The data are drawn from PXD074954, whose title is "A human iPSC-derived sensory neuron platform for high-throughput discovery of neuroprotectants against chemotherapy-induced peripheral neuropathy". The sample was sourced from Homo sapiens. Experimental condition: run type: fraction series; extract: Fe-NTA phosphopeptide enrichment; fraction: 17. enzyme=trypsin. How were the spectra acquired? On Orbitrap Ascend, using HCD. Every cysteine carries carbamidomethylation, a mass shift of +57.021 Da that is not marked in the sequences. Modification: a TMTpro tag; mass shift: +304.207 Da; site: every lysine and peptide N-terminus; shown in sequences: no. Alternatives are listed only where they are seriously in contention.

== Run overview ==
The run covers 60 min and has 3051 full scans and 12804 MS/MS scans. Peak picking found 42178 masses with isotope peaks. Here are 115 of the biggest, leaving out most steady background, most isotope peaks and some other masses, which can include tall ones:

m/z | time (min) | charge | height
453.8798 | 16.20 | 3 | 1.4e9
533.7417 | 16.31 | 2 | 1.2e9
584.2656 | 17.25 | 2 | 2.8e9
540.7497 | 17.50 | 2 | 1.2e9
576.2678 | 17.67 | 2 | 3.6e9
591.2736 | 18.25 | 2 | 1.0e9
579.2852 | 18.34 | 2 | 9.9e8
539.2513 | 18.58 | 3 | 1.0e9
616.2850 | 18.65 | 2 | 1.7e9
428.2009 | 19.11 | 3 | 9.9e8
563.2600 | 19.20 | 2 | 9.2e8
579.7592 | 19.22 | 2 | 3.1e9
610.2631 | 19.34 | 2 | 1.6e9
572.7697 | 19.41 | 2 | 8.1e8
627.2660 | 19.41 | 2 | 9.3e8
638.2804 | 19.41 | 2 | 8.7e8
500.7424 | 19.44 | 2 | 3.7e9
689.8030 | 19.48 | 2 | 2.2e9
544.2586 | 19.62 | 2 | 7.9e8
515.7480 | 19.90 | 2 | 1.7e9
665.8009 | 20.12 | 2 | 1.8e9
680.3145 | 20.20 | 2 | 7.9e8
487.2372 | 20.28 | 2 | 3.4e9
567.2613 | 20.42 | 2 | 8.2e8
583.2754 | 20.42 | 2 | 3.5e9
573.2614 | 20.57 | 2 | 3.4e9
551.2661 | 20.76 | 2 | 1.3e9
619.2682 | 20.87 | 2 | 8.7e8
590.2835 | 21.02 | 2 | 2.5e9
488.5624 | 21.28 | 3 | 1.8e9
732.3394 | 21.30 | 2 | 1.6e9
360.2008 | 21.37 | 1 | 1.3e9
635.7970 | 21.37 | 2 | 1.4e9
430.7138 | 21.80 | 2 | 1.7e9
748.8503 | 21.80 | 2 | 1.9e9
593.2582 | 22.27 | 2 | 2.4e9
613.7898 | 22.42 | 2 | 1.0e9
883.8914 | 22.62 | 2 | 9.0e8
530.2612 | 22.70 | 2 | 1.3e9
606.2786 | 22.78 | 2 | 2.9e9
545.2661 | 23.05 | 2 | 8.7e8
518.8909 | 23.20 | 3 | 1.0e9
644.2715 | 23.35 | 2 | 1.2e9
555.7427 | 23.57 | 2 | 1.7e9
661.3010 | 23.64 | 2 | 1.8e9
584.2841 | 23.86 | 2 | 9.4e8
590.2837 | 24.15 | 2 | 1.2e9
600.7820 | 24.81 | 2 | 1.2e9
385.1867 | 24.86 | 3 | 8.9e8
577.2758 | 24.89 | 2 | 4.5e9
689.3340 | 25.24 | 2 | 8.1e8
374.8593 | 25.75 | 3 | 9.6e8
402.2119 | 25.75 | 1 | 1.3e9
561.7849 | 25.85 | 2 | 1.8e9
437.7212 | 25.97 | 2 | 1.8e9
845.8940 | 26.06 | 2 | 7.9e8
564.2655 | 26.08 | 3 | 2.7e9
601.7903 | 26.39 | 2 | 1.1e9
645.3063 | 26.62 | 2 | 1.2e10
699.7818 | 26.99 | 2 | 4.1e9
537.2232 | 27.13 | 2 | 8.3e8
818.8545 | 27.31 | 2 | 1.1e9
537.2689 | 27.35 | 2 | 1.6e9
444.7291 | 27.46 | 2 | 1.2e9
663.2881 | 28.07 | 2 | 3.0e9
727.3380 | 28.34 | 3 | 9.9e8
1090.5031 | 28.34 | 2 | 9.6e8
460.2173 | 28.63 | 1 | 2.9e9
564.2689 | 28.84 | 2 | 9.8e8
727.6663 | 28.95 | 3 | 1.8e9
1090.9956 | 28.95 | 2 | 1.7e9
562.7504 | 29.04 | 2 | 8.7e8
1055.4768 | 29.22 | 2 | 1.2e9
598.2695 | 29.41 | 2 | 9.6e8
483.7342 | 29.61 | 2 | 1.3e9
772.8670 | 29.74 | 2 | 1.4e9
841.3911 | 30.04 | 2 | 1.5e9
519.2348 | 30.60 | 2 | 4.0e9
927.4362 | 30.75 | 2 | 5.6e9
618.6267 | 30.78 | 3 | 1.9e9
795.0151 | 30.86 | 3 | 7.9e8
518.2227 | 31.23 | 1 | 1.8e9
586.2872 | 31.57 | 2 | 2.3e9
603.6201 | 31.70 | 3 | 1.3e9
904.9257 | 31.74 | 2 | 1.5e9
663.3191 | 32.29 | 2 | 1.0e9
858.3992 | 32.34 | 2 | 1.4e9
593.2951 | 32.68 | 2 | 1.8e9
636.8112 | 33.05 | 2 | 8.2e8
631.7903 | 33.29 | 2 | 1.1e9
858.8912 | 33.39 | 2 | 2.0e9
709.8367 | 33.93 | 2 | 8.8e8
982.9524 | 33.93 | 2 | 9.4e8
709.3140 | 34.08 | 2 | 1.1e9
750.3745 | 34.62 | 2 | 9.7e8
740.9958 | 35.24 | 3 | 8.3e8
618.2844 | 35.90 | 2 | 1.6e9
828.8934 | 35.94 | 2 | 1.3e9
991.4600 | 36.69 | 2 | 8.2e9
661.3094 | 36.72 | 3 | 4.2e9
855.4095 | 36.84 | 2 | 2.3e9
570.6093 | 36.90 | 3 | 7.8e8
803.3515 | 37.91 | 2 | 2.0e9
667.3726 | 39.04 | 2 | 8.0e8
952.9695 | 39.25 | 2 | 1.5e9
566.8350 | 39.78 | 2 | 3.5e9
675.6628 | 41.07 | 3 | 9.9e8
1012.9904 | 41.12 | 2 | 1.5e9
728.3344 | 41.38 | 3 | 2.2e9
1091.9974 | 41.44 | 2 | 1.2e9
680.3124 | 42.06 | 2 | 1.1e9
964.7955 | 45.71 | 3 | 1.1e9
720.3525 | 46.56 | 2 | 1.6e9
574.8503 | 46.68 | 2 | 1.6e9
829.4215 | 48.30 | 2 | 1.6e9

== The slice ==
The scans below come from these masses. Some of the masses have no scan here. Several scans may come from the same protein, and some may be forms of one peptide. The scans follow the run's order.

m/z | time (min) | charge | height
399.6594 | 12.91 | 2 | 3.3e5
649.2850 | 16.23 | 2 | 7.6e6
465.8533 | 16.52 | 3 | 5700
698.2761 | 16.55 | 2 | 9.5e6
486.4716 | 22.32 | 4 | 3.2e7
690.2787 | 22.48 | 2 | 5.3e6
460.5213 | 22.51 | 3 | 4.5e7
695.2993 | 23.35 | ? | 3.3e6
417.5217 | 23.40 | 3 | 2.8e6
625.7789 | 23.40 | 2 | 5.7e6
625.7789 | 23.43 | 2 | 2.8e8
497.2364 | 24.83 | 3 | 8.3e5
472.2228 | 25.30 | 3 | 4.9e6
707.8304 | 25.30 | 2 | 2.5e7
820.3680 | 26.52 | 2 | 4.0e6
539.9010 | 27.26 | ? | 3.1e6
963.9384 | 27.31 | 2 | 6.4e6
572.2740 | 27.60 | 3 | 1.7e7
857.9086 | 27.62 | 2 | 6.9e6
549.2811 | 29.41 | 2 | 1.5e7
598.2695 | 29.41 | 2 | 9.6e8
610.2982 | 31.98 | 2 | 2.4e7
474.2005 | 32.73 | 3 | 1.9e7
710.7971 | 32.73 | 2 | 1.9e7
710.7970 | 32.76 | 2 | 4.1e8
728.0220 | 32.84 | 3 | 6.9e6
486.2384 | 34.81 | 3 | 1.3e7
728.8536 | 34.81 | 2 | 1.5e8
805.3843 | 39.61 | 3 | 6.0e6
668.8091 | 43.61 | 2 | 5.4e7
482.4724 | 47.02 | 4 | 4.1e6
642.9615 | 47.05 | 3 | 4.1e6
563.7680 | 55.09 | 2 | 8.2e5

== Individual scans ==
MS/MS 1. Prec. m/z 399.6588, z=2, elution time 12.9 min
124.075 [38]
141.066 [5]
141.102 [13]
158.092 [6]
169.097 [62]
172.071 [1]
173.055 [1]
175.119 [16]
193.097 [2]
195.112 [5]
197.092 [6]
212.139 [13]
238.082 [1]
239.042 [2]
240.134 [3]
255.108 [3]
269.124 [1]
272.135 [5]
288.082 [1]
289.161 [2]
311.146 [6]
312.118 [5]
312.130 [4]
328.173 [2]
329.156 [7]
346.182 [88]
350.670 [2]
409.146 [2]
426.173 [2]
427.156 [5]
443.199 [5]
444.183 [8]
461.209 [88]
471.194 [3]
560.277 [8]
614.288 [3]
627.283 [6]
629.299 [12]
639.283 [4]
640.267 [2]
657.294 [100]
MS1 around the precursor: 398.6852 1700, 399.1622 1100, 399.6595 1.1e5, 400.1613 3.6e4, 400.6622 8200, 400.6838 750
Candidate peptides: no confident match

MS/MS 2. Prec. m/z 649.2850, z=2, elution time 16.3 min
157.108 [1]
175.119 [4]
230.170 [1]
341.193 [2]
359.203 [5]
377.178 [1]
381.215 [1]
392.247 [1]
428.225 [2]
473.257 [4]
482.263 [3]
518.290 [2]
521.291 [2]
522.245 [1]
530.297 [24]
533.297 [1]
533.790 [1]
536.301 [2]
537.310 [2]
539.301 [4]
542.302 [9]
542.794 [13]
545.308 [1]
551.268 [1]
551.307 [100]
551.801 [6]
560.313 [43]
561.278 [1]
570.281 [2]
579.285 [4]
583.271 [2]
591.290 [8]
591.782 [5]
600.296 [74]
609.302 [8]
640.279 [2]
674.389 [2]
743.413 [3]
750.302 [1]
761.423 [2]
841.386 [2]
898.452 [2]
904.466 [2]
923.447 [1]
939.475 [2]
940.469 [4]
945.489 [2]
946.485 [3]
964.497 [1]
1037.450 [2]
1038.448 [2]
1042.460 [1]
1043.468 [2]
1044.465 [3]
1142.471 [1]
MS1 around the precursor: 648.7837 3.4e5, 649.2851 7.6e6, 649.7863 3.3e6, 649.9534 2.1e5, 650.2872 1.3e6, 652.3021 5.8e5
Candidate peptides:
* SGS[Phospho]RS[Phospho]PSR 0.60
* SGS[Phospho]RSPS[Phospho]R 0.20
* SGSRS[Phospho]PS[Phospho]R 0.10
* S[Phospho]GSRS[Phospho]PSR 0.05
Explained peaks for the leading candidate: y1-H2O (157.108), y1 (175.119), y3-H2O (341.193), y3 (359.203), b1 (392.247), y4-H3PO4 (428.225), b3-H3PO4 (518.290), precursor-H3PO4(2+) (600.296), precursor-H2O(2+) (640.279), b4-H3PO4 (674.389), b5-H3PO4 (841.386)

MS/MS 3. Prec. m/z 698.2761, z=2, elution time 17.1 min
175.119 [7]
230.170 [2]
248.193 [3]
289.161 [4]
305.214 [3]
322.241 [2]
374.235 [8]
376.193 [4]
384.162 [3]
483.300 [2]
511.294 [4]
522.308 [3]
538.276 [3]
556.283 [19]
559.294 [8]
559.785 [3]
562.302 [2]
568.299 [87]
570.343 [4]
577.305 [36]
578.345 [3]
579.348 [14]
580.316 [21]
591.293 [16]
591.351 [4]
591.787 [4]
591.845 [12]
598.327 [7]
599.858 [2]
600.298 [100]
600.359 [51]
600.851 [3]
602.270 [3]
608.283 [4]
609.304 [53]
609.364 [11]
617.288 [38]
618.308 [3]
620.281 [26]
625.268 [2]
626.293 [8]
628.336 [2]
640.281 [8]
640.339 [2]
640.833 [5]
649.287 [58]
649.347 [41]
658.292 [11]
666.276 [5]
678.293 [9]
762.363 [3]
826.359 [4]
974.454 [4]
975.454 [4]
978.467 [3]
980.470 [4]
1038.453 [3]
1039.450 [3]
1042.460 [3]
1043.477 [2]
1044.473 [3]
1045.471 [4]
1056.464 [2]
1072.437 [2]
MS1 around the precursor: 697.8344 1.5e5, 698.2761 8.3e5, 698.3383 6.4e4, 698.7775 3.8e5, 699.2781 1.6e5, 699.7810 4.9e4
Candidate peptides:
* S[Phospho]HS[Phospho]PM[Oxidation]SNR 0.99
Explained peaks: y1 (175.119), y2 (289.161), tag ion (305.214), y3 (376.193), b2-H3PO4 (511.294), y5-CH4SO (556.283), y5-H2O (602.270), y5 (620.281), precursor-H3PO4(2+) (649.287), precursor-CH4SO(2+) (666.276), b3-H3PO4 (678.293), y7-H3PO4 (826.359)

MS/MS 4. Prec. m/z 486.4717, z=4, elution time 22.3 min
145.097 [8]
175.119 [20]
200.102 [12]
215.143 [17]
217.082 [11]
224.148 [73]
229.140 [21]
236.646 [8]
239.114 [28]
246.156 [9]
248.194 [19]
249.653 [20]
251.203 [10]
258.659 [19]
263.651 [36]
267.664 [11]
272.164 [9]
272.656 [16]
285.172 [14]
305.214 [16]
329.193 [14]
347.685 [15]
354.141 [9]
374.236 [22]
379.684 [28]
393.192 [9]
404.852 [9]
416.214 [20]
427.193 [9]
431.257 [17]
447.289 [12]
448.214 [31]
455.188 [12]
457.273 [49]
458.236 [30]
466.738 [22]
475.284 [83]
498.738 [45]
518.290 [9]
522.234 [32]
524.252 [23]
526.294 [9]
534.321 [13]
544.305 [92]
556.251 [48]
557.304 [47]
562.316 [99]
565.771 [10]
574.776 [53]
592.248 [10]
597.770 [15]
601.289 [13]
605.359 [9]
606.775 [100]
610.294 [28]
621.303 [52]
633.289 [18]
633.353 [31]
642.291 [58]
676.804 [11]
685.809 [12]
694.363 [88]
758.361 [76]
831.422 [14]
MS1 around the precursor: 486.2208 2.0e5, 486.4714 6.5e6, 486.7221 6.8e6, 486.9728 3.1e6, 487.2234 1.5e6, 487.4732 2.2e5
Candidate peptides:
* S[Phospho]TSATDTHHVEM[Oxidation]AR 0.75
* ST[Phospho]SATDTHHVEM[Oxidation]AR 0.15
* STS[Phospho]ATDTHHVEM[Oxidation]AR 0.05
Explained peaks for the leading candidate: y1 (175.119), internal TD (217.082), internal TH (239.114), y2 (246.156), tag ion (305.214), y3-CH4SO (329.193), y6-CH4SO(2+) (347.685), internal DTH (354.141), y6(2+) (379.684), y3 (393.192), y10(3+) (404.852), y7-CH4SO(2+) (416.214), y7(2+) (448.214), internal TDTH (455.188), y4-CH4SO (458.236), y8-CH4SO(2+) (466.738), b2-H3PO4 (475.284), y8(2+) (498.738), y4 (522.234), y9-CH4SO(2+) (524.252), y9(2+) (556.251), y5-CH4SO (557.304), b3-H3PO4 (562.316), y10-CH4SO(2+) (574.776), y10-H2O(2+) (597.770), y10(2+) (606.775), y11-CH4SO(2+) (610.294), y5 (621.303), y11-H2O(2+) (633.289), b4-H3PO4 (633.353), y11(2+) (642.291), y12-H2O(2+) (676.804), y12(2+) (685.809), y6-CH4SO (694.363), y6 (758.361), y7-CH4SO (831.422)

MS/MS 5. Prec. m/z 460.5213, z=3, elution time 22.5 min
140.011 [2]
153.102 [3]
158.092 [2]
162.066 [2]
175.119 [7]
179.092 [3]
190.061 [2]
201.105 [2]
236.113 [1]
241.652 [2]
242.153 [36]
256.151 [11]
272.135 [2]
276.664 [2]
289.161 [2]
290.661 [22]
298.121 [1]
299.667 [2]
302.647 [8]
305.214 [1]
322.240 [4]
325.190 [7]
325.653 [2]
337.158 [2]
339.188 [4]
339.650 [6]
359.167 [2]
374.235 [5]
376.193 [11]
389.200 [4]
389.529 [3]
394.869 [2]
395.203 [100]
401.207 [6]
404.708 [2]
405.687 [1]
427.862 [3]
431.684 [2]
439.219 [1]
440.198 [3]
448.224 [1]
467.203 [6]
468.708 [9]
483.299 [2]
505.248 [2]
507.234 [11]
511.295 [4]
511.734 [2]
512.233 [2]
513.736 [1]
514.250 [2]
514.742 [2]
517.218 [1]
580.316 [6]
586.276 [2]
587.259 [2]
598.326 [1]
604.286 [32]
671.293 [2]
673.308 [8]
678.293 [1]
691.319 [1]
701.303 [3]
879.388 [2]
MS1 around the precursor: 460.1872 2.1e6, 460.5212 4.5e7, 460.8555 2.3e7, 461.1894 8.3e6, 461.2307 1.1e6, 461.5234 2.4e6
Against scan 3, the neutral mass is about 16.00 Da lighter. The peaks in common include scan 3's y1, y2 and y3. Moved by the same mass: scan 3's y5 to 604.286.
Candidate peptides:
* S[Phospho]HS[Phospho]PMSNR 0.99
Explained peaks: y1-NH3 (158.092), y1 (175.119), b2-H3PO4(2+) (256.151), y2-NH3 (272.135), y2 (289.161), y5(2+) (302.647), tag ion (305.214), y6-H3PO4(2+) (337.158), b3-H3PO4(2+) (339.650), y3-NH3 (359.167), y3 (376.193), y7-H3PO4(2+) (405.687), precursor-H3PO4(3+) (427.862), y4 (507.234), b2-H3PO4 (511.295), y5-H2O (586.276), y5-NH3 (587.259), y5 (604.286), y6-H3PO4 (673.308), b3-H3PO4 (678.293)

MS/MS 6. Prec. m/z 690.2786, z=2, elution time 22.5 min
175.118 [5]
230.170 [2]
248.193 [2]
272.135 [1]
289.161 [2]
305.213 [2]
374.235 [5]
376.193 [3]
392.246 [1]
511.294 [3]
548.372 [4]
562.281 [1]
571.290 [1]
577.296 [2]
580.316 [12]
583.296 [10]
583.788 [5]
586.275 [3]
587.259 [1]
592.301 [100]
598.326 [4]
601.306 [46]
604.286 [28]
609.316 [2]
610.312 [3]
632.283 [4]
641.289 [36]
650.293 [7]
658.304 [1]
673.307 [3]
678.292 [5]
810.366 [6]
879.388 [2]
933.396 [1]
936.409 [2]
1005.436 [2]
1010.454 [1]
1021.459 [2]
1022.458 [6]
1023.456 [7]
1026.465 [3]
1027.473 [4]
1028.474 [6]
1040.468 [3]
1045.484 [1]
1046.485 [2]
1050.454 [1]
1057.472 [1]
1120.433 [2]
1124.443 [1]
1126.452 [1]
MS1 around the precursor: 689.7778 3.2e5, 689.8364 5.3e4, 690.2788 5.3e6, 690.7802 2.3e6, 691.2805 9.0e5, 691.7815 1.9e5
Same neutral mass as scan 5, in a different charge state and at about the same time. The peaks in common include scan 5's y1, y2, y3 and y5.
Candidate peptides:
* S[Phospho]HS[Phospho]PMSNR 0.99
Explained peaks: y1 (175.118), y2-NH3 (272.135), y2 (289.161), tag ion (305.213), y3 (376.193), b2-H3PO4 (511.294), y5-H2O (586.275), y5-NH3 (587.259), y5 (604.286), precursor-H3PO4(2+) (641.289), y6-H3PO4 (673.307), b3-H3PO4 (678.292), y7-H3PO4 (810.366)

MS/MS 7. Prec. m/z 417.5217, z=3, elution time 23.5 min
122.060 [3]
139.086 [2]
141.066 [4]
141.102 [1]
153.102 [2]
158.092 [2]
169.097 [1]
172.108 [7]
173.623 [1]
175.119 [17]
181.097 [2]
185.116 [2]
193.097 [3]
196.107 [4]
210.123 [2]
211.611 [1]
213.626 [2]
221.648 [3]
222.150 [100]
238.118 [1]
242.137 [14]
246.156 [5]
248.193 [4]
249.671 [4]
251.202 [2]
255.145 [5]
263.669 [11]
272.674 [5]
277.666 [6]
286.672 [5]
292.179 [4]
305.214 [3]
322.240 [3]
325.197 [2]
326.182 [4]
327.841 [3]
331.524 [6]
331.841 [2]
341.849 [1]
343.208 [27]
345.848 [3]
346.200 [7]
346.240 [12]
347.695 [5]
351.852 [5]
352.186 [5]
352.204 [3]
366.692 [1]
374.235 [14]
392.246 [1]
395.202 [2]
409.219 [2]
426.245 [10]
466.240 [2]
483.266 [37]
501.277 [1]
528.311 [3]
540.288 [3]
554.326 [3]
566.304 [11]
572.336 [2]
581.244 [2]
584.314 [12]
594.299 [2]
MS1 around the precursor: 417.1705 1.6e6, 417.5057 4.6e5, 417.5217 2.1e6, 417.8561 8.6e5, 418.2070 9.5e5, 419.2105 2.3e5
Candidate peptides:
* S[Phospho]PTGT[Phospho]PAR 0.95
Explained peaks: y1-NH3 (158.092), y3(2+) (172.108), y1 (175.119), y4-H3PO4(2+) (213.626), y5-H3PO4(2+) (242.137), y2 (246.156), tag ion (305.214), y3-H2O (325.197), y3-NH3 (326.182), y3 (343.208), y4-H3PO4 (426.245), y5-H3PO4 (483.266), b3-H3PO4 (572.336), y5 (581.244), y6-H3PO4 (584.314)

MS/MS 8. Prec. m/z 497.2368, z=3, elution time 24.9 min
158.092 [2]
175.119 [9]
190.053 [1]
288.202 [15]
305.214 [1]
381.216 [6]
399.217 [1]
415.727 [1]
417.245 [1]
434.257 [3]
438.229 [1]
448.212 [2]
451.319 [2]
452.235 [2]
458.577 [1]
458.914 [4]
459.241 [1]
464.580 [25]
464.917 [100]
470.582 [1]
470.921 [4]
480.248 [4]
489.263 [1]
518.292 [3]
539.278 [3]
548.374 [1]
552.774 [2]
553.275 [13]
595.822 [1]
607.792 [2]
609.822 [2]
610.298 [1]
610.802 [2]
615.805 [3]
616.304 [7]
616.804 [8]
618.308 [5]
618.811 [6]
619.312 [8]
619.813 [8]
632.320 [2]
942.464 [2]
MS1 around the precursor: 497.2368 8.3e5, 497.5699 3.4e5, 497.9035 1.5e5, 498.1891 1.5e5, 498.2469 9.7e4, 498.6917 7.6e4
Candidate peptides:
* DS[Phospho]LRDESQR 0.60
* DSLRDES[Phospho]QR 0.25
Explained peaks for the leading candidate: y1-NH3 (158.092), y1 (175.119), tag ion (305.214), y7(2+) (452.235), precursor-H3PO4(3+) (464.580), b2-H3PO4 (489.263)

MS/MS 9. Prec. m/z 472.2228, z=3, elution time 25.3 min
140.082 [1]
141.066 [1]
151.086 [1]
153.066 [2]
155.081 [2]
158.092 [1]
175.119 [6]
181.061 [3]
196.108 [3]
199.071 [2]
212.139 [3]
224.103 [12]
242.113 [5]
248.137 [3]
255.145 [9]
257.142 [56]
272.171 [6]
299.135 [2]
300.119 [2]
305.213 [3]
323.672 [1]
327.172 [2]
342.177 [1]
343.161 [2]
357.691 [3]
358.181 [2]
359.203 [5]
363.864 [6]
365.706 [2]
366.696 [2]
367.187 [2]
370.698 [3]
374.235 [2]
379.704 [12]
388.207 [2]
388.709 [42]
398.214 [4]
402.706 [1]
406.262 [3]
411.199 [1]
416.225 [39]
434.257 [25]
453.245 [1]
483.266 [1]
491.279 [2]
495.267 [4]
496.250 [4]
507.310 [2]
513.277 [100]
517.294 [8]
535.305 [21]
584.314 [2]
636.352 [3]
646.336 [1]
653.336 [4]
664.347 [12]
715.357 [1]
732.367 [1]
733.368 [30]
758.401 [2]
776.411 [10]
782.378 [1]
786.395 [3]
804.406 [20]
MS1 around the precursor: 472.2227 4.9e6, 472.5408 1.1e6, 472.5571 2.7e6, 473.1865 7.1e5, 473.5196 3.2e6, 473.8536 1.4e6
Candidate peptides:
* ETES[Phospho]APGSPR 0.99
Explained peaks: internal PG (155.081), y1-NH3 (158.092), y1 (175.119), internal PGS-H2O (224.103), internal PGS (242.113), y5-H2O(2+) (248.137), y2-NH3 (255.145), y5(2+) (257.142), y2 (272.171), tag ion (305.213), y7-H3PO4(2+) (327.172), y3-NH3 (342.177), y3 (359.203), y4-H2O (398.214), a1 (406.262), y4 (416.225), b1 (434.257), y5-H2O (495.267), y5-NH3 (496.250), a2 (507.310), y5 (513.277), b2-H2O (517.294), b2 (535.305), y6 (584.314), a3 (636.352), b3-H2O (646.336), y7-H3PO4 (653.336), b3 (664.347), b4-H3PO4 (733.368), y8-H3PO4 (782.378), b5-H3PO4 (804.406)

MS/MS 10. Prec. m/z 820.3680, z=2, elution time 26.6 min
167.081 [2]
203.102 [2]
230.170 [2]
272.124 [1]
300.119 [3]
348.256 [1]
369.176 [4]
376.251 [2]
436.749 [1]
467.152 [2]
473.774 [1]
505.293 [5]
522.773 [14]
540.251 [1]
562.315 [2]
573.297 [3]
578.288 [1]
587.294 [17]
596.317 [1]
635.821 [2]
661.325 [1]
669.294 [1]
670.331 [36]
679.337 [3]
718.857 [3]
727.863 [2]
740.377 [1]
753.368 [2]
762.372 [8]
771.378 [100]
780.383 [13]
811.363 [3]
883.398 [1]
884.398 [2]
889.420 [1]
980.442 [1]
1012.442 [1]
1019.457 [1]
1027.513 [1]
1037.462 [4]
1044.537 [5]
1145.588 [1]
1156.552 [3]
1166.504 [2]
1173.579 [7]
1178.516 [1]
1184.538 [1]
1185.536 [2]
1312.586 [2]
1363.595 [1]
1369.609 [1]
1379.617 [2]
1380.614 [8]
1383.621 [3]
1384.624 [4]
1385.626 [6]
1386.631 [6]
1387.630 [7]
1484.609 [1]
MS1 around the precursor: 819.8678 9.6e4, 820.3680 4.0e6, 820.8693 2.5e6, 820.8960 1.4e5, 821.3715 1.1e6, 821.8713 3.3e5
Candidate peptides:
* AEGPGRGDEPS[Phospho]PS 0.99
Explained peaks: y2 (203.102), y3-H3PO4 (272.124), a1 (348.256), y4-H3PO4 (369.176), b1 (376.251), b6(2+) (436.749), y4 (467.152), b2 (505.293), b8(2+) (522.773), b3 (562.315), b9-H2O(2+) (578.288), b9(2+) (587.294), b10(2+) (635.821), b11-H3PO4(2+) (670.331), b12-H3PO4(2+) (718.857), precursor-H3PO4(2+) (771.378), precursor-H2O(2+) (811.363), y10-H3PO4 (980.442), b8-NH3 (1027.513), y11-H3PO4 (1037.462), b8 (1044.537), a9 (1145.588), b9-NH3 (1156.552), y12-H3PO4 (1166.504), b9 (1173.579)

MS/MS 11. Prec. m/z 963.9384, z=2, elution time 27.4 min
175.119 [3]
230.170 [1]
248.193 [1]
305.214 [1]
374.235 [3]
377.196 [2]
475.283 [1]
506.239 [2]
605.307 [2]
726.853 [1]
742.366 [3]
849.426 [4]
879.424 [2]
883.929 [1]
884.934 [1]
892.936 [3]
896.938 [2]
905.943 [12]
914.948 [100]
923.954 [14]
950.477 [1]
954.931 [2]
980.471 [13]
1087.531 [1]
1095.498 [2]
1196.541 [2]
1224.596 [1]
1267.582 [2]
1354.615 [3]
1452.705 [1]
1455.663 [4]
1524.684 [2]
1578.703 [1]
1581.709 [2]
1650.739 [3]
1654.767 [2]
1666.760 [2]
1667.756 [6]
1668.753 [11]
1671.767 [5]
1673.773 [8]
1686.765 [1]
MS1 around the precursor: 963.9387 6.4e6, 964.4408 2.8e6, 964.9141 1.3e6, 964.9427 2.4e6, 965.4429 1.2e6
Candidate peptides:
* S[Phospho]TSATDTHHVEMAR 0.98
Explained peaks: y1 (175.119), tag ion (305.214), y3 (377.196), b2-H3PO4 (475.283), y4 (506.239), y5 (605.307), b11-H3PO4(2+) (726.853), y6 (742.366), b6-H3PO4 (849.426), y7 (879.424), precursor-H3PO4(2+) (914.948), b7-H3PO4 (950.477), precursor-H2O(2+) (954.931), y8 (980.471), b8-H3PO4 (1087.531), y9 (1095.498), y10 (1196.541), b9-H3PO4 (1224.596), y11 (1267.582), y12 (1354.615), b11-H3PO4 (1452.705), y13 (1455.663), b13-H3PO4 (1654.767)

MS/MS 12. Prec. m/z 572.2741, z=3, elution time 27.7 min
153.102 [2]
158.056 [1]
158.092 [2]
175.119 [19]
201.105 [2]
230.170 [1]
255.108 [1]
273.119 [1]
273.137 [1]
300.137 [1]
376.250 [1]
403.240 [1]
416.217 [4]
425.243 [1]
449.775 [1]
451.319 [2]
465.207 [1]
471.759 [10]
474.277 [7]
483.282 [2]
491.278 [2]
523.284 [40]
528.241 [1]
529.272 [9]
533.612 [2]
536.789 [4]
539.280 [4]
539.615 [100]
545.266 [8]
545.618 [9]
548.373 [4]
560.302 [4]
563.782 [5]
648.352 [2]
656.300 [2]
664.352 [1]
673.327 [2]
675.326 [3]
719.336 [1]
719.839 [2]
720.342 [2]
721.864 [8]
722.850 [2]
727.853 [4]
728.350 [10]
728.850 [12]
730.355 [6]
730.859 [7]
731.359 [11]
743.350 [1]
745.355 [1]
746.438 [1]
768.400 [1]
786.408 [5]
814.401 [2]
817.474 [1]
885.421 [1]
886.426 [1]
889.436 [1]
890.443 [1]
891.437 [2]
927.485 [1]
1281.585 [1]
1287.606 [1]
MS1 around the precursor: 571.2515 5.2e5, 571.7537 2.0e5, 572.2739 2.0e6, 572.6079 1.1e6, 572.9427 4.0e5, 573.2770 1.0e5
Candidate peptides:
* ADS[Phospho]DRIQPSADR 0.99
Explained peaks: y1-NH3 (158.092), y1 (175.119), y2-NH3 (273.119), y5(2+) (273.137), b1 (376.250), b5-H3PO4(2+) (416.217), b5(2+) (465.207), y8(2+) (471.759), b2 (491.278), y5-NH3 (528.241), y9(2+) (529.272), b7-H3PO4(2+) (536.789), precursor-H3PO4(3+) (539.615), y5 (545.266), b3-H3PO4 (560.302), y10-H3PO4(2+) (563.782), y6-NH3 (656.300), b10-H3PO4(2+) (664.352), y6 (673.327), b4-H3PO4 (675.326), b11-H3PO4(2+) (721.864), y7-H2O (768.400), y7 (786.408)

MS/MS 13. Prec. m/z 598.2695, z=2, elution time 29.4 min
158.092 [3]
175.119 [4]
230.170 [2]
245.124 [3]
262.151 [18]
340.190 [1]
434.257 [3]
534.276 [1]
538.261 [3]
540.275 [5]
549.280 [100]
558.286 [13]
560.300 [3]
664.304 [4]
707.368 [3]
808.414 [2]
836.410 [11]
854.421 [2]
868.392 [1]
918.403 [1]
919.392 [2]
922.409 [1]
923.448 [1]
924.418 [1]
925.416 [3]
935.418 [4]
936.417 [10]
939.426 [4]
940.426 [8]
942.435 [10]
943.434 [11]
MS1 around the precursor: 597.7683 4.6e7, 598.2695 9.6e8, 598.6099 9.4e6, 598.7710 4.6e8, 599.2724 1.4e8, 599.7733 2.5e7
Candidate peptides:
* EGS[Phospho]FESR 0.99
Explained peaks: y1-NH3 (158.092), y1 (175.119), y2-NH3 (245.124), y2 (262.151), b1 (434.257), y4 (538.261), precursor-H3PO4(2+) (549.280), b3-H3PO4 (560.300), y6-H3PO4 (664.304), b4-H3PO4 (707.368), b5-H3PO4 (836.410), b6-H3PO4 (923.448)

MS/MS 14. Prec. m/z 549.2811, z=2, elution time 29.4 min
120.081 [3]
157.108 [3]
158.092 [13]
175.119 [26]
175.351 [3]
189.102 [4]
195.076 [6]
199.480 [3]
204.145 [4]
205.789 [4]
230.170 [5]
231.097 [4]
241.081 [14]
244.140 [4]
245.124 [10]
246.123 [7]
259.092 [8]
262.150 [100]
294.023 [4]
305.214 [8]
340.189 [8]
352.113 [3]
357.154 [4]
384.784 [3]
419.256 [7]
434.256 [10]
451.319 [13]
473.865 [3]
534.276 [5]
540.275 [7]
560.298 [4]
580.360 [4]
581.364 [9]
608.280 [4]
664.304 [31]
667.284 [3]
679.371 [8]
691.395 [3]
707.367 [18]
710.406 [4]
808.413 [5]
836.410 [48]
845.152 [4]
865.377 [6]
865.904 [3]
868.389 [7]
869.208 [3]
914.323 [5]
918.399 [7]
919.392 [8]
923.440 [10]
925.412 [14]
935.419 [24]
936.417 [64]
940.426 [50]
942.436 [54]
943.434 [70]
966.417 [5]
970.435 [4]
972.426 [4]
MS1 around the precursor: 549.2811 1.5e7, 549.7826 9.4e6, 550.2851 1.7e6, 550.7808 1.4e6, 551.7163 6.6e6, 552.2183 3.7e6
Against scan 13, this peptide measures about 97.98 Da lighter. Shared peaks include scan 13's b1, y1 and y2.
Candidate peptides:
* EGS[Dehydrated]FESR 0.85
* something unlisted 0.15
Explained peaks: immonium F (120.081), y1-H2O (157.108), y1-NH3 (158.092), y1 (175.119), y2-H2O (244.140), y2-NH3 (245.124), y2 (262.150), tag ion (305.214), b1 (434.256), precursor-H2O(2+) (540.275), b3 (560.298), y6 (664.304), a4 (679.371), b4 (707.367), a5 (808.413), b5 (836.410), b6 (923.440)

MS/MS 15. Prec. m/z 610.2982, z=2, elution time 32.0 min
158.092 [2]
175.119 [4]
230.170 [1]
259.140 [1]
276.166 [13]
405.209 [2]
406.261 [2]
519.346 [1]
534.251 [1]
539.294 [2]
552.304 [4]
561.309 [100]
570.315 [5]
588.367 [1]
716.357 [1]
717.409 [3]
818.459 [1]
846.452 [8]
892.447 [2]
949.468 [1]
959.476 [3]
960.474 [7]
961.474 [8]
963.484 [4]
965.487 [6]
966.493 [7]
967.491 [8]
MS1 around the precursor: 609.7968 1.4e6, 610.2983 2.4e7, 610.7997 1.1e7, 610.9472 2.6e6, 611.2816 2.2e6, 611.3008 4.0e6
Candidate peptides:
* TLS[Phospho]EETR 0.99
Explained peaks: y1-NH3 (158.092), y1 (175.119), y2-NH3 (259.140), y2 (276.166), y3 (405.209), b1 (406.261), b2 (519.346), y4 (534.251), precursor-H3PO4(2+) (561.309), b3-H3PO4 (588.367), y6-H3PO4 (716.357), b4-H3PO4 (717.409), b5-H3PO4 (846.452)

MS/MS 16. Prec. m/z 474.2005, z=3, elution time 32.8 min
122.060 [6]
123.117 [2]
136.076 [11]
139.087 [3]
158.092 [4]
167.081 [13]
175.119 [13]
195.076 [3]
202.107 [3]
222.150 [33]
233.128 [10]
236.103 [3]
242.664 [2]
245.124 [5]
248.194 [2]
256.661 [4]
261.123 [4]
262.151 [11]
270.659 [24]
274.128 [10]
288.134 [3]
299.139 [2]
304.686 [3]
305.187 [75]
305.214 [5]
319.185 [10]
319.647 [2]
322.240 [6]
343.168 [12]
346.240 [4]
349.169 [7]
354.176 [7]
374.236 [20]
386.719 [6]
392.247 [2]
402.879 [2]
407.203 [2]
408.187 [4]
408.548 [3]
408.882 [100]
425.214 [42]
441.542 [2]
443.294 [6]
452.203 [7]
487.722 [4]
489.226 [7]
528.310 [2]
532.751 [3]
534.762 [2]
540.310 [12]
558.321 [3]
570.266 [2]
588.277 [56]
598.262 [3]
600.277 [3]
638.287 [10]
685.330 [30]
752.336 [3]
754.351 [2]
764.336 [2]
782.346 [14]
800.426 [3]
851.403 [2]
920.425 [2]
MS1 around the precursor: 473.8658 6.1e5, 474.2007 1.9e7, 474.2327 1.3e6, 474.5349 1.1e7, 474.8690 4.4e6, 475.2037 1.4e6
Candidate peptides:
* S[Phospho]PS[Phospho]PYYSR 0.99
Explained peaks: immonium Y (136.076), y1-NH3 (158.092), y1 (175.119), y2-NH3 (245.124), y2 (262.151), tag ion (305.214), y5(2+) (343.168), y3-H2O (407.203), y3-NH3 (408.187), y3 (425.214), precursor-H3PO4(3+) (441.542), y4-H2O (570.266), y4 (588.277), b3-H3PO4 (638.287), y5 (685.330), y6-H3PO4 (754.351), y7-H3PO4 (851.403)

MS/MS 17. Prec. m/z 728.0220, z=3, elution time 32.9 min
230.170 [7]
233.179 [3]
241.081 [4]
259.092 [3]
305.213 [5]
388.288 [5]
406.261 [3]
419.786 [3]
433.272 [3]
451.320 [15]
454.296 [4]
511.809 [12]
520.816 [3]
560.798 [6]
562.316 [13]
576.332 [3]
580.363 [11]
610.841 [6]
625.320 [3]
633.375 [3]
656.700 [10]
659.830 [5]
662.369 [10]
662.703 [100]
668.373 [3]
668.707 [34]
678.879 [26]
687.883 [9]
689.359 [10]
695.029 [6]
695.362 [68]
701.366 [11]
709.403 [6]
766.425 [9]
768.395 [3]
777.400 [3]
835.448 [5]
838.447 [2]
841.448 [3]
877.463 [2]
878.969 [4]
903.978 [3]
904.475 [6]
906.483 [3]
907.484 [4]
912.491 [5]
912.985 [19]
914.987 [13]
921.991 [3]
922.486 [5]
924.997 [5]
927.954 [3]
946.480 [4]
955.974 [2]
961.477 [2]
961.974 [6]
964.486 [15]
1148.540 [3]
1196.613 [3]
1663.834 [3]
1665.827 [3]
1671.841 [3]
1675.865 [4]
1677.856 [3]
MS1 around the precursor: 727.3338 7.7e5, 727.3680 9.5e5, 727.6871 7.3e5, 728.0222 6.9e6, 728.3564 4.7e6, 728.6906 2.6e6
Candidate peptides:
* TKS[Phospho]DES[Phospho]GEEK 0.98
Explained peaks: tag ion (305.213), b1 (406.261), b2(2+) (419.786), y1 (451.320), b3-H3PO4(2+) (454.296), b4-H3PO4(2+) (511.809), b4(2+) (560.798), b5-H3PO4(2+) (576.332), y2 (580.363), b5(2+) (625.320), b6-H3PO4(2+) (659.830), precursor-H3PO4(3+) (695.362), y3 (709.403), y4 (766.425), y5-H3PO4 (835.448), y6-H3PO4 (964.486)

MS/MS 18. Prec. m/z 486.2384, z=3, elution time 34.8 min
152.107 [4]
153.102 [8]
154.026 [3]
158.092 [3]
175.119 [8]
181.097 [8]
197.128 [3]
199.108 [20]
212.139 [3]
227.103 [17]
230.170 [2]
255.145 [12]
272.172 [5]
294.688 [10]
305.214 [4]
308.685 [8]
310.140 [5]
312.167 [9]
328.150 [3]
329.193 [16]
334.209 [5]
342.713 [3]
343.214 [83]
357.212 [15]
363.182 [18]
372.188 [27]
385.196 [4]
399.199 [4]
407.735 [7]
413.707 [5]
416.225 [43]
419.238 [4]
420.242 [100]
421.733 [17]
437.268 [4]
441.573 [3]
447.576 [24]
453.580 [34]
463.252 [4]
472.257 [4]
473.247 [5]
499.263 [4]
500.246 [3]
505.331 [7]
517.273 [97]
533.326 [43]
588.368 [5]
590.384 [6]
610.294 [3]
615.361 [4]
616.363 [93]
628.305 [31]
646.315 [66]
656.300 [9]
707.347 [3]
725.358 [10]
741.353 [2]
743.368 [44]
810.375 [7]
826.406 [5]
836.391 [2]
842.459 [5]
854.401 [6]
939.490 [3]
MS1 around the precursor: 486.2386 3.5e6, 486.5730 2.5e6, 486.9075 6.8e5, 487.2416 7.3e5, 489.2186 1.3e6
Candidate peptides:
* DLT[Phospho]PETSGPR 0.99
Explained peaks: y1-NH3 (158.092), y1 (175.119), internal PE-CO (199.108), internal PE (227.103), y2-NH3 (255.145), y2 (272.172), tag ion (305.214), internal PET-H2O (310.140), y3-NH3 (312.167), internal PET (328.150), y3 (329.193), y7-H2O(2+) (363.182), y7(2+) (372.188), y4-NH3 (399.199), y8-H3PO4(2+) (413.707), y4 (416.225), b1 (420.242), precursor-H3PO4(3+) (453.580), y5-H2O (499.263), y5-NH3 (500.246), a2 (505.331), y5 (517.273), b2 (533.326), b3-H3PO4 (616.363), y6-H2O (628.305), y6 (646.315), y7-H2O (725.358), y7 (743.368), y8-H3PO4 (826.406), b5-H3PO4 (842.459), y9-H3PO4 (939.490)

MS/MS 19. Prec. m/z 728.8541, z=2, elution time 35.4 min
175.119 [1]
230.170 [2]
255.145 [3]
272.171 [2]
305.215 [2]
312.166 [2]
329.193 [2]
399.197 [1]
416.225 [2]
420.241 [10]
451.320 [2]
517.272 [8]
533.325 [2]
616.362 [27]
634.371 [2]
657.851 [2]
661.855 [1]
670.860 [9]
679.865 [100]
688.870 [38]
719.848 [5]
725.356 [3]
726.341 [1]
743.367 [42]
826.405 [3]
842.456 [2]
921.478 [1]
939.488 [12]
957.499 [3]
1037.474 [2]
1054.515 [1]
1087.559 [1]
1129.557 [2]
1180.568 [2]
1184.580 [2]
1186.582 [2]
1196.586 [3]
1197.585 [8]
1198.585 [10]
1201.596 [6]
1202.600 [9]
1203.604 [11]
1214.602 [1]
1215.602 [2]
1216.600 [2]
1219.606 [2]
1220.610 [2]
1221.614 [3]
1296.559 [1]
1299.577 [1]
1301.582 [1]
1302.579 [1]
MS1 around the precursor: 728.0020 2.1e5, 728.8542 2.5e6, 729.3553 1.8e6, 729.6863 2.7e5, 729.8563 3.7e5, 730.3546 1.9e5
Same neutral mass as scan 18, at another charge. Recurring here: that scan's b1, b2, y1, y2, y3, y4, y5 and y7.
Candidate peptides:
* DLT[Phospho]PETSGPR 0.99
Explained peaks: y1 (175.119), y2-NH3 (255.145), y2 (272.171), tag ion (305.215), y3-NH3 (312.166), y3 (329.193), y4-NH3 (399.197), y4 (416.225), b1 (420.241), y5 (517.272), b2 (533.325), b3-H3PO4 (616.362), precursor-H3PO4(2+) (679.865), precursor-H2O(2+) (719.848), y7-H2O (725.356), y7-NH3 (726.341), y7 (743.367), y8-H3PO4 (826.405), b5-H3PO4 (842.456), y9-H3PO4 (939.488), y9 (1037.474), b8-H3PO4 (1087.559)

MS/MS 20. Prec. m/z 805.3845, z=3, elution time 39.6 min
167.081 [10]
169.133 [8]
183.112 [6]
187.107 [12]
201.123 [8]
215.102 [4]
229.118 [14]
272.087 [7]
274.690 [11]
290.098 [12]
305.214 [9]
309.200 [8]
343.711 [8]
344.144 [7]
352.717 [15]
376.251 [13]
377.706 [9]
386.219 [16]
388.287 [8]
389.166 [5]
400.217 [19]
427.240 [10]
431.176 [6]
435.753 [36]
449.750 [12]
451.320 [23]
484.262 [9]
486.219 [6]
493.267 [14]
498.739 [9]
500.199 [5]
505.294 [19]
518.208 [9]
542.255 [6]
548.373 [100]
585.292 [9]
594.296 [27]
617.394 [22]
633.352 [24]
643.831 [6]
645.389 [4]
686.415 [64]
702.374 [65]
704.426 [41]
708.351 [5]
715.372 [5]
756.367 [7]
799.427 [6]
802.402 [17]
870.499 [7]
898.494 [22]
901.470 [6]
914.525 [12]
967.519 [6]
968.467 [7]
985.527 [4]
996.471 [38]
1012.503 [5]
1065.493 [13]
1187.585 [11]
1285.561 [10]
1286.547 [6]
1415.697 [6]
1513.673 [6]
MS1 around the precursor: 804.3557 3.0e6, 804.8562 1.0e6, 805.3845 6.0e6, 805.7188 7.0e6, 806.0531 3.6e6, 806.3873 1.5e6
Candidate peptides:
* AEQS[Phospho]PVSSDVEVSS[Phospho]PK 0.99
Explained peaks: internal VS (187.107), internal VE-CO (201.123), internal DV (215.102), internal VE (229.118), internal SSD-H2O (272.087), y2(2+) (274.690), internal SSD (290.098), tag ion (305.214), y3-H3PO4(2+) (309.200), internal DVE (344.144), y4-H3PO4(2+) (352.717), b1 (376.251), internal VSSD (389.166), internal SDVE (431.176), y1 (451.320), internal PVSSD (486.219), b2 (505.294), y2 (548.373), internal PVSSDV (585.292), y3-H3PO4 (617.394), b3 (633.352), b4-H3PO4 (702.374), y4-H3PO4 (704.426), y3 (715.372), b5-H3PO4 (799.427), y4 (802.402), b6-H3PO4 (898.494), y5 (901.470), b7-H3PO4 (985.527), b6 (996.471), y6-H2O (1012.503), b7-H2O (1065.493), b9-H3PO4 (1187.585), b9 (1285.561), b11-H3PO4 (1415.697), b11 (1513.673)

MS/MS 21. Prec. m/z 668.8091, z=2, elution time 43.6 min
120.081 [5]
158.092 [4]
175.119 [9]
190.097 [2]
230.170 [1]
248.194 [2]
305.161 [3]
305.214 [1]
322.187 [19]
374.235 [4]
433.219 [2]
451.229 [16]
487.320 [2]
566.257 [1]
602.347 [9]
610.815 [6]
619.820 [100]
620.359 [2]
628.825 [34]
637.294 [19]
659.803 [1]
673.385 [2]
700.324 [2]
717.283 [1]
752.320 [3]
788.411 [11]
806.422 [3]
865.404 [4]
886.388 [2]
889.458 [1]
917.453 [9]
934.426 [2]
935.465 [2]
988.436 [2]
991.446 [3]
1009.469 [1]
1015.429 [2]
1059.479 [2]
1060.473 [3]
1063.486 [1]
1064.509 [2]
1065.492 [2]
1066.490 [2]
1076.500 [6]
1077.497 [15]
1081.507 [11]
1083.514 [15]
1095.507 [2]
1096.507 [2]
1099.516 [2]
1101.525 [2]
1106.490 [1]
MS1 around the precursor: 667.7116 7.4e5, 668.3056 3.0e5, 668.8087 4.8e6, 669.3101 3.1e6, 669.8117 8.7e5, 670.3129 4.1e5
Candidate peptides:
* S[Phospho]LDADEFR 0.99
Explained peaks: immonium F (120.081), y1-NH3 (158.092), y1 (175.119), y2-NH3 (305.161), tag ion (305.214), y2 (322.187), y3-H2O (433.219), y3 (451.229), b2-H3PO4 (487.320), y4 (566.257), b3-H3PO4 (602.347), precursor-H3PO4(2+) (619.820), y5 (637.294), precursor-H2O(2+) (659.803), b4-H3PO4 (673.385), b3 (700.324), y6 (752.320), b5-H3PO4 (788.411), y7 (865.404), b5 (886.388), b6-H3PO4 (917.453), b6 (1015.429)

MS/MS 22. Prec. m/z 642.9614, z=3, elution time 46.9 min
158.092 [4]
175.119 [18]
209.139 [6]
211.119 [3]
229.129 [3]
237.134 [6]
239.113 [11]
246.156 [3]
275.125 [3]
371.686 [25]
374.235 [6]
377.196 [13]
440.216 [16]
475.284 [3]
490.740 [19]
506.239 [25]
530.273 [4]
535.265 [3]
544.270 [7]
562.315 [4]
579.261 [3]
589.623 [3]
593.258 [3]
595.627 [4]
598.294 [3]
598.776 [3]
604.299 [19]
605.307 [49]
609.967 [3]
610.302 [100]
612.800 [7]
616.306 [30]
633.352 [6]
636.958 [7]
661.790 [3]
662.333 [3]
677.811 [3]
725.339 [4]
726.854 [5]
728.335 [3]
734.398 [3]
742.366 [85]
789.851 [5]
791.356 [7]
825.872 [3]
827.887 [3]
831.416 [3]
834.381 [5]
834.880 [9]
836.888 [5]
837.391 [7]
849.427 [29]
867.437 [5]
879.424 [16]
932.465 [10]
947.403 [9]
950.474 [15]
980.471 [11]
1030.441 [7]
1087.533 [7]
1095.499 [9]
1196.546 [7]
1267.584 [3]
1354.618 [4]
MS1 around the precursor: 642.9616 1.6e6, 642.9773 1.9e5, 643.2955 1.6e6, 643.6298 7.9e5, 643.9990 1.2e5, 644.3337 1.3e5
Same neutral mass as scan 11, in a different charge state, but 20 min later. The peaks in common include scan 11's y5, y6, y7, y8, y9, y10, y11 and y12.
Candidate peptides:
* S[Phospho]TSATDTHHVEMAR 0.98
Explained peaks: y1-NH3 (158.092), y1 (175.119), internal HV-CO (209.139), internal TH-CO (211.119), y2-NH3 (229.129), internal HV (237.134), internal TH (239.113), y2 (246.156), internal HH (275.125), y6(2+) (371.686), y3 (377.196), y7(2+) (440.216), b2-H3PO4 (475.284), y8(2+) (490.740), y4 (506.239), b8-H3PO4(2+) (544.270), b3-H3PO4 (562.315), b8(2+) (593.258), y10(2+) (598.776), y5 (605.307), precursor-H3PO4(3+) (610.302), b9-H3PO4(2+) (612.800), b4-H3PO4 (633.352), precursor-H2O(3+) (636.958), b9(2+) (661.790), b10-H3PO4(2+) (662.333), y12(2+) (677.811), y6-NH3 (725.339), b11-H3PO4(2+) (726.854), y13(2+) (728.335), b5-H3PO4 (734.398), y6 (742.366), b13-H3PO4(2+) (827.887), b6-H3PO4 (849.427), y7 (879.424), b6 (947.403), b7-H3PO4 (950.474), y8 (980.471), b7-H2O (1030.441), b8-H3PO4 (1087.533), y9 (1095.499), y10 (1196.546), y11 (1267.584), y12 (1354.618)

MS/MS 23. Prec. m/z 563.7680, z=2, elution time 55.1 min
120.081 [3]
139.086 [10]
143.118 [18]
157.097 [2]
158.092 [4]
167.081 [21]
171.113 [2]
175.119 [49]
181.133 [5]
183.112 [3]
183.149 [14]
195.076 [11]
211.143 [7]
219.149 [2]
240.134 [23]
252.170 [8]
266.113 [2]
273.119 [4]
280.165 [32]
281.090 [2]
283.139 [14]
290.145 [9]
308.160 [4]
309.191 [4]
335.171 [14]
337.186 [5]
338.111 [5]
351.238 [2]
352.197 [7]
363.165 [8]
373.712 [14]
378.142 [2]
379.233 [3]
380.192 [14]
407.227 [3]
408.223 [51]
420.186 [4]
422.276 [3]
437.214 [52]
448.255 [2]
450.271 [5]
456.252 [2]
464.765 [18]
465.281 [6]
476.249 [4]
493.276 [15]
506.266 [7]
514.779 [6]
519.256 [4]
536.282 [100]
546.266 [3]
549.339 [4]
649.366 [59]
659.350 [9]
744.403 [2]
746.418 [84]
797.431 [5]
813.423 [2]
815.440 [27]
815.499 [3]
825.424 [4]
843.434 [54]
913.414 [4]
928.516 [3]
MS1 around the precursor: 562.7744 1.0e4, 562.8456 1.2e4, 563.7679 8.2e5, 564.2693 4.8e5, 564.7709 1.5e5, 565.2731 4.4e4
Candidate peptides: unidentified

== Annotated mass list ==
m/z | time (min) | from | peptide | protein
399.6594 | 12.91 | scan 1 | unknown | -
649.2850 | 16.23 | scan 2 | SGS[Phospho]RS[Phospho]PSR (site uncertain) | TRA2A (or a close relative)
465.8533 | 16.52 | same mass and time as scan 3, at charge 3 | S[Phospho]HS[Phospho]PM[Oxidation]SNR | TRA2A
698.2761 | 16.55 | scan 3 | S[Phospho]HS[Phospho]PM[Oxidation]SNR | TRA2A
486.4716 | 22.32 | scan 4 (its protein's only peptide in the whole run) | S[Phospho]TSATDTHHVEM[Oxidation]AR (site uncertain) | BCKDK (rests on one peptide)
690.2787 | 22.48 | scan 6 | S[Phospho]HS[Phospho]PMSNR | TRA2A
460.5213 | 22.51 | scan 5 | S[Phospho]HS[Phospho]PMSNR | TRA2A
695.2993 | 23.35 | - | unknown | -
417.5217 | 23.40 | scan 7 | S[Phospho]PTGT[Phospho]PAR | TRA2A
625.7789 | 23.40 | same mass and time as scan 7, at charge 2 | S[Phospho]PTGT[Phospho]PAR | TRA2A
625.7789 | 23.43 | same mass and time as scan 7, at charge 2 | S[Phospho]PTGT[Phospho]PAR | TRA2A
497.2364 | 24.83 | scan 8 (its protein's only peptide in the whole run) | DS[Phospho]LRDESQR (site uncertain) | CCDC43 (rests on one peptide)
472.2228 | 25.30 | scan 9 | ETES[Phospho]APGSPR | LARP1
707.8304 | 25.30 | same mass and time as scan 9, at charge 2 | ETES[Phospho]APGSPR | LARP1
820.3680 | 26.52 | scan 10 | AEGPGRGDEPS[Phospho]PS | ATAD3A
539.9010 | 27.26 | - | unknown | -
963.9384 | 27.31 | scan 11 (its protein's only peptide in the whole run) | S[Phospho]TSATDTHHVEMAR | BCKDK (rests on one peptide)
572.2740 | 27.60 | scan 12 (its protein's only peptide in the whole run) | ADS[Phospho]DRIQPSADR | PLEKHO1 (rests on one peptide)
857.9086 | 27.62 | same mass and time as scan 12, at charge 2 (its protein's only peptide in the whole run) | ADS[Phospho]DRIQPSADR | PLEKHO1 (rests on one peptide)
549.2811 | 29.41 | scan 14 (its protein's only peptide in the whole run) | EGS[Dehydrated]FESR | PLCG1 (rests on one peptide)
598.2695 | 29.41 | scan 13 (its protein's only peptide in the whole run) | EGS[Phospho]FESR | PLCG1 (rests on one peptide)
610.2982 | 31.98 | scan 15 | TLS[Phospho]EETR | ATAD3A (or a close relative)
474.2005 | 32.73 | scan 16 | S[Phospho]PS[Phospho]PYYSR | TRA2A (or a close relative)
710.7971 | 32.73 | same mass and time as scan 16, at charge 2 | S[Phospho]PS[Phospho]PYYSR | TRA2A (or a close relative)
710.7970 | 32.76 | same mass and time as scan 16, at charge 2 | S[Phospho]PS[Phospho]PYYSR | TRA2A (or a close relative)
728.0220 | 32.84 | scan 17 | TKS[Phospho]DES[Phospho]GEEK | LARP1
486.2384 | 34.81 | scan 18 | DLT[Phospho]PETSGPR | ZNF423
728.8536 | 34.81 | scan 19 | DLT[Phospho]PETSGPR | ZNF423
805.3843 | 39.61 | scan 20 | AEQS[Phospho]PVSSDVEVSS[Phospho]PK | ZNF423
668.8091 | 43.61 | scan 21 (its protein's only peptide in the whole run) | S[Phospho]LDADEFR | CAPS (rests on one peptide)
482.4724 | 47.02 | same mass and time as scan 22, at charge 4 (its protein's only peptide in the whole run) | S[Phospho]TSATDTHHVEMAR | BCKDK (rests on one peptide)
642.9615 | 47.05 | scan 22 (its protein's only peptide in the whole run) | S[Phospho]TSATDTHHVEMAR | BCKDK (rests on one peptide)
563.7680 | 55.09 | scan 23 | unknown | -

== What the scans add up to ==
- Scans 2, 3, 5, 6, 7 and 16: 4 peptides of Transformer-2 protein homolog alpha (TRA2A, Q13595). These scans cover residues 20-27, 34-41, 98-105 and 260-267 of its 282 residues. 2 of the peptides could also come from a close relative.
- Scans 9 and 17: 2 peptides of La-related protein 1 (LARP1, Q6PKG0). These scans cover residues 223-232 and 514-523 of its 1096 residues.
- Scans 10 and 15: 2 peptides of ATPase family AAA domain-containing protein 3A (ATAD3A, Q9NVI7). These scans cover residues 118-124 and 574-586 of its 586 residues. 1 of the peptides could also come from a close relative.
- Scans 18, 19 and 20: 2 peptides of Zinc finger protein 423 (ZNF423, Q2M1K9). These scans cover residues 601-616 and 1145-1154 of its 1284 residues.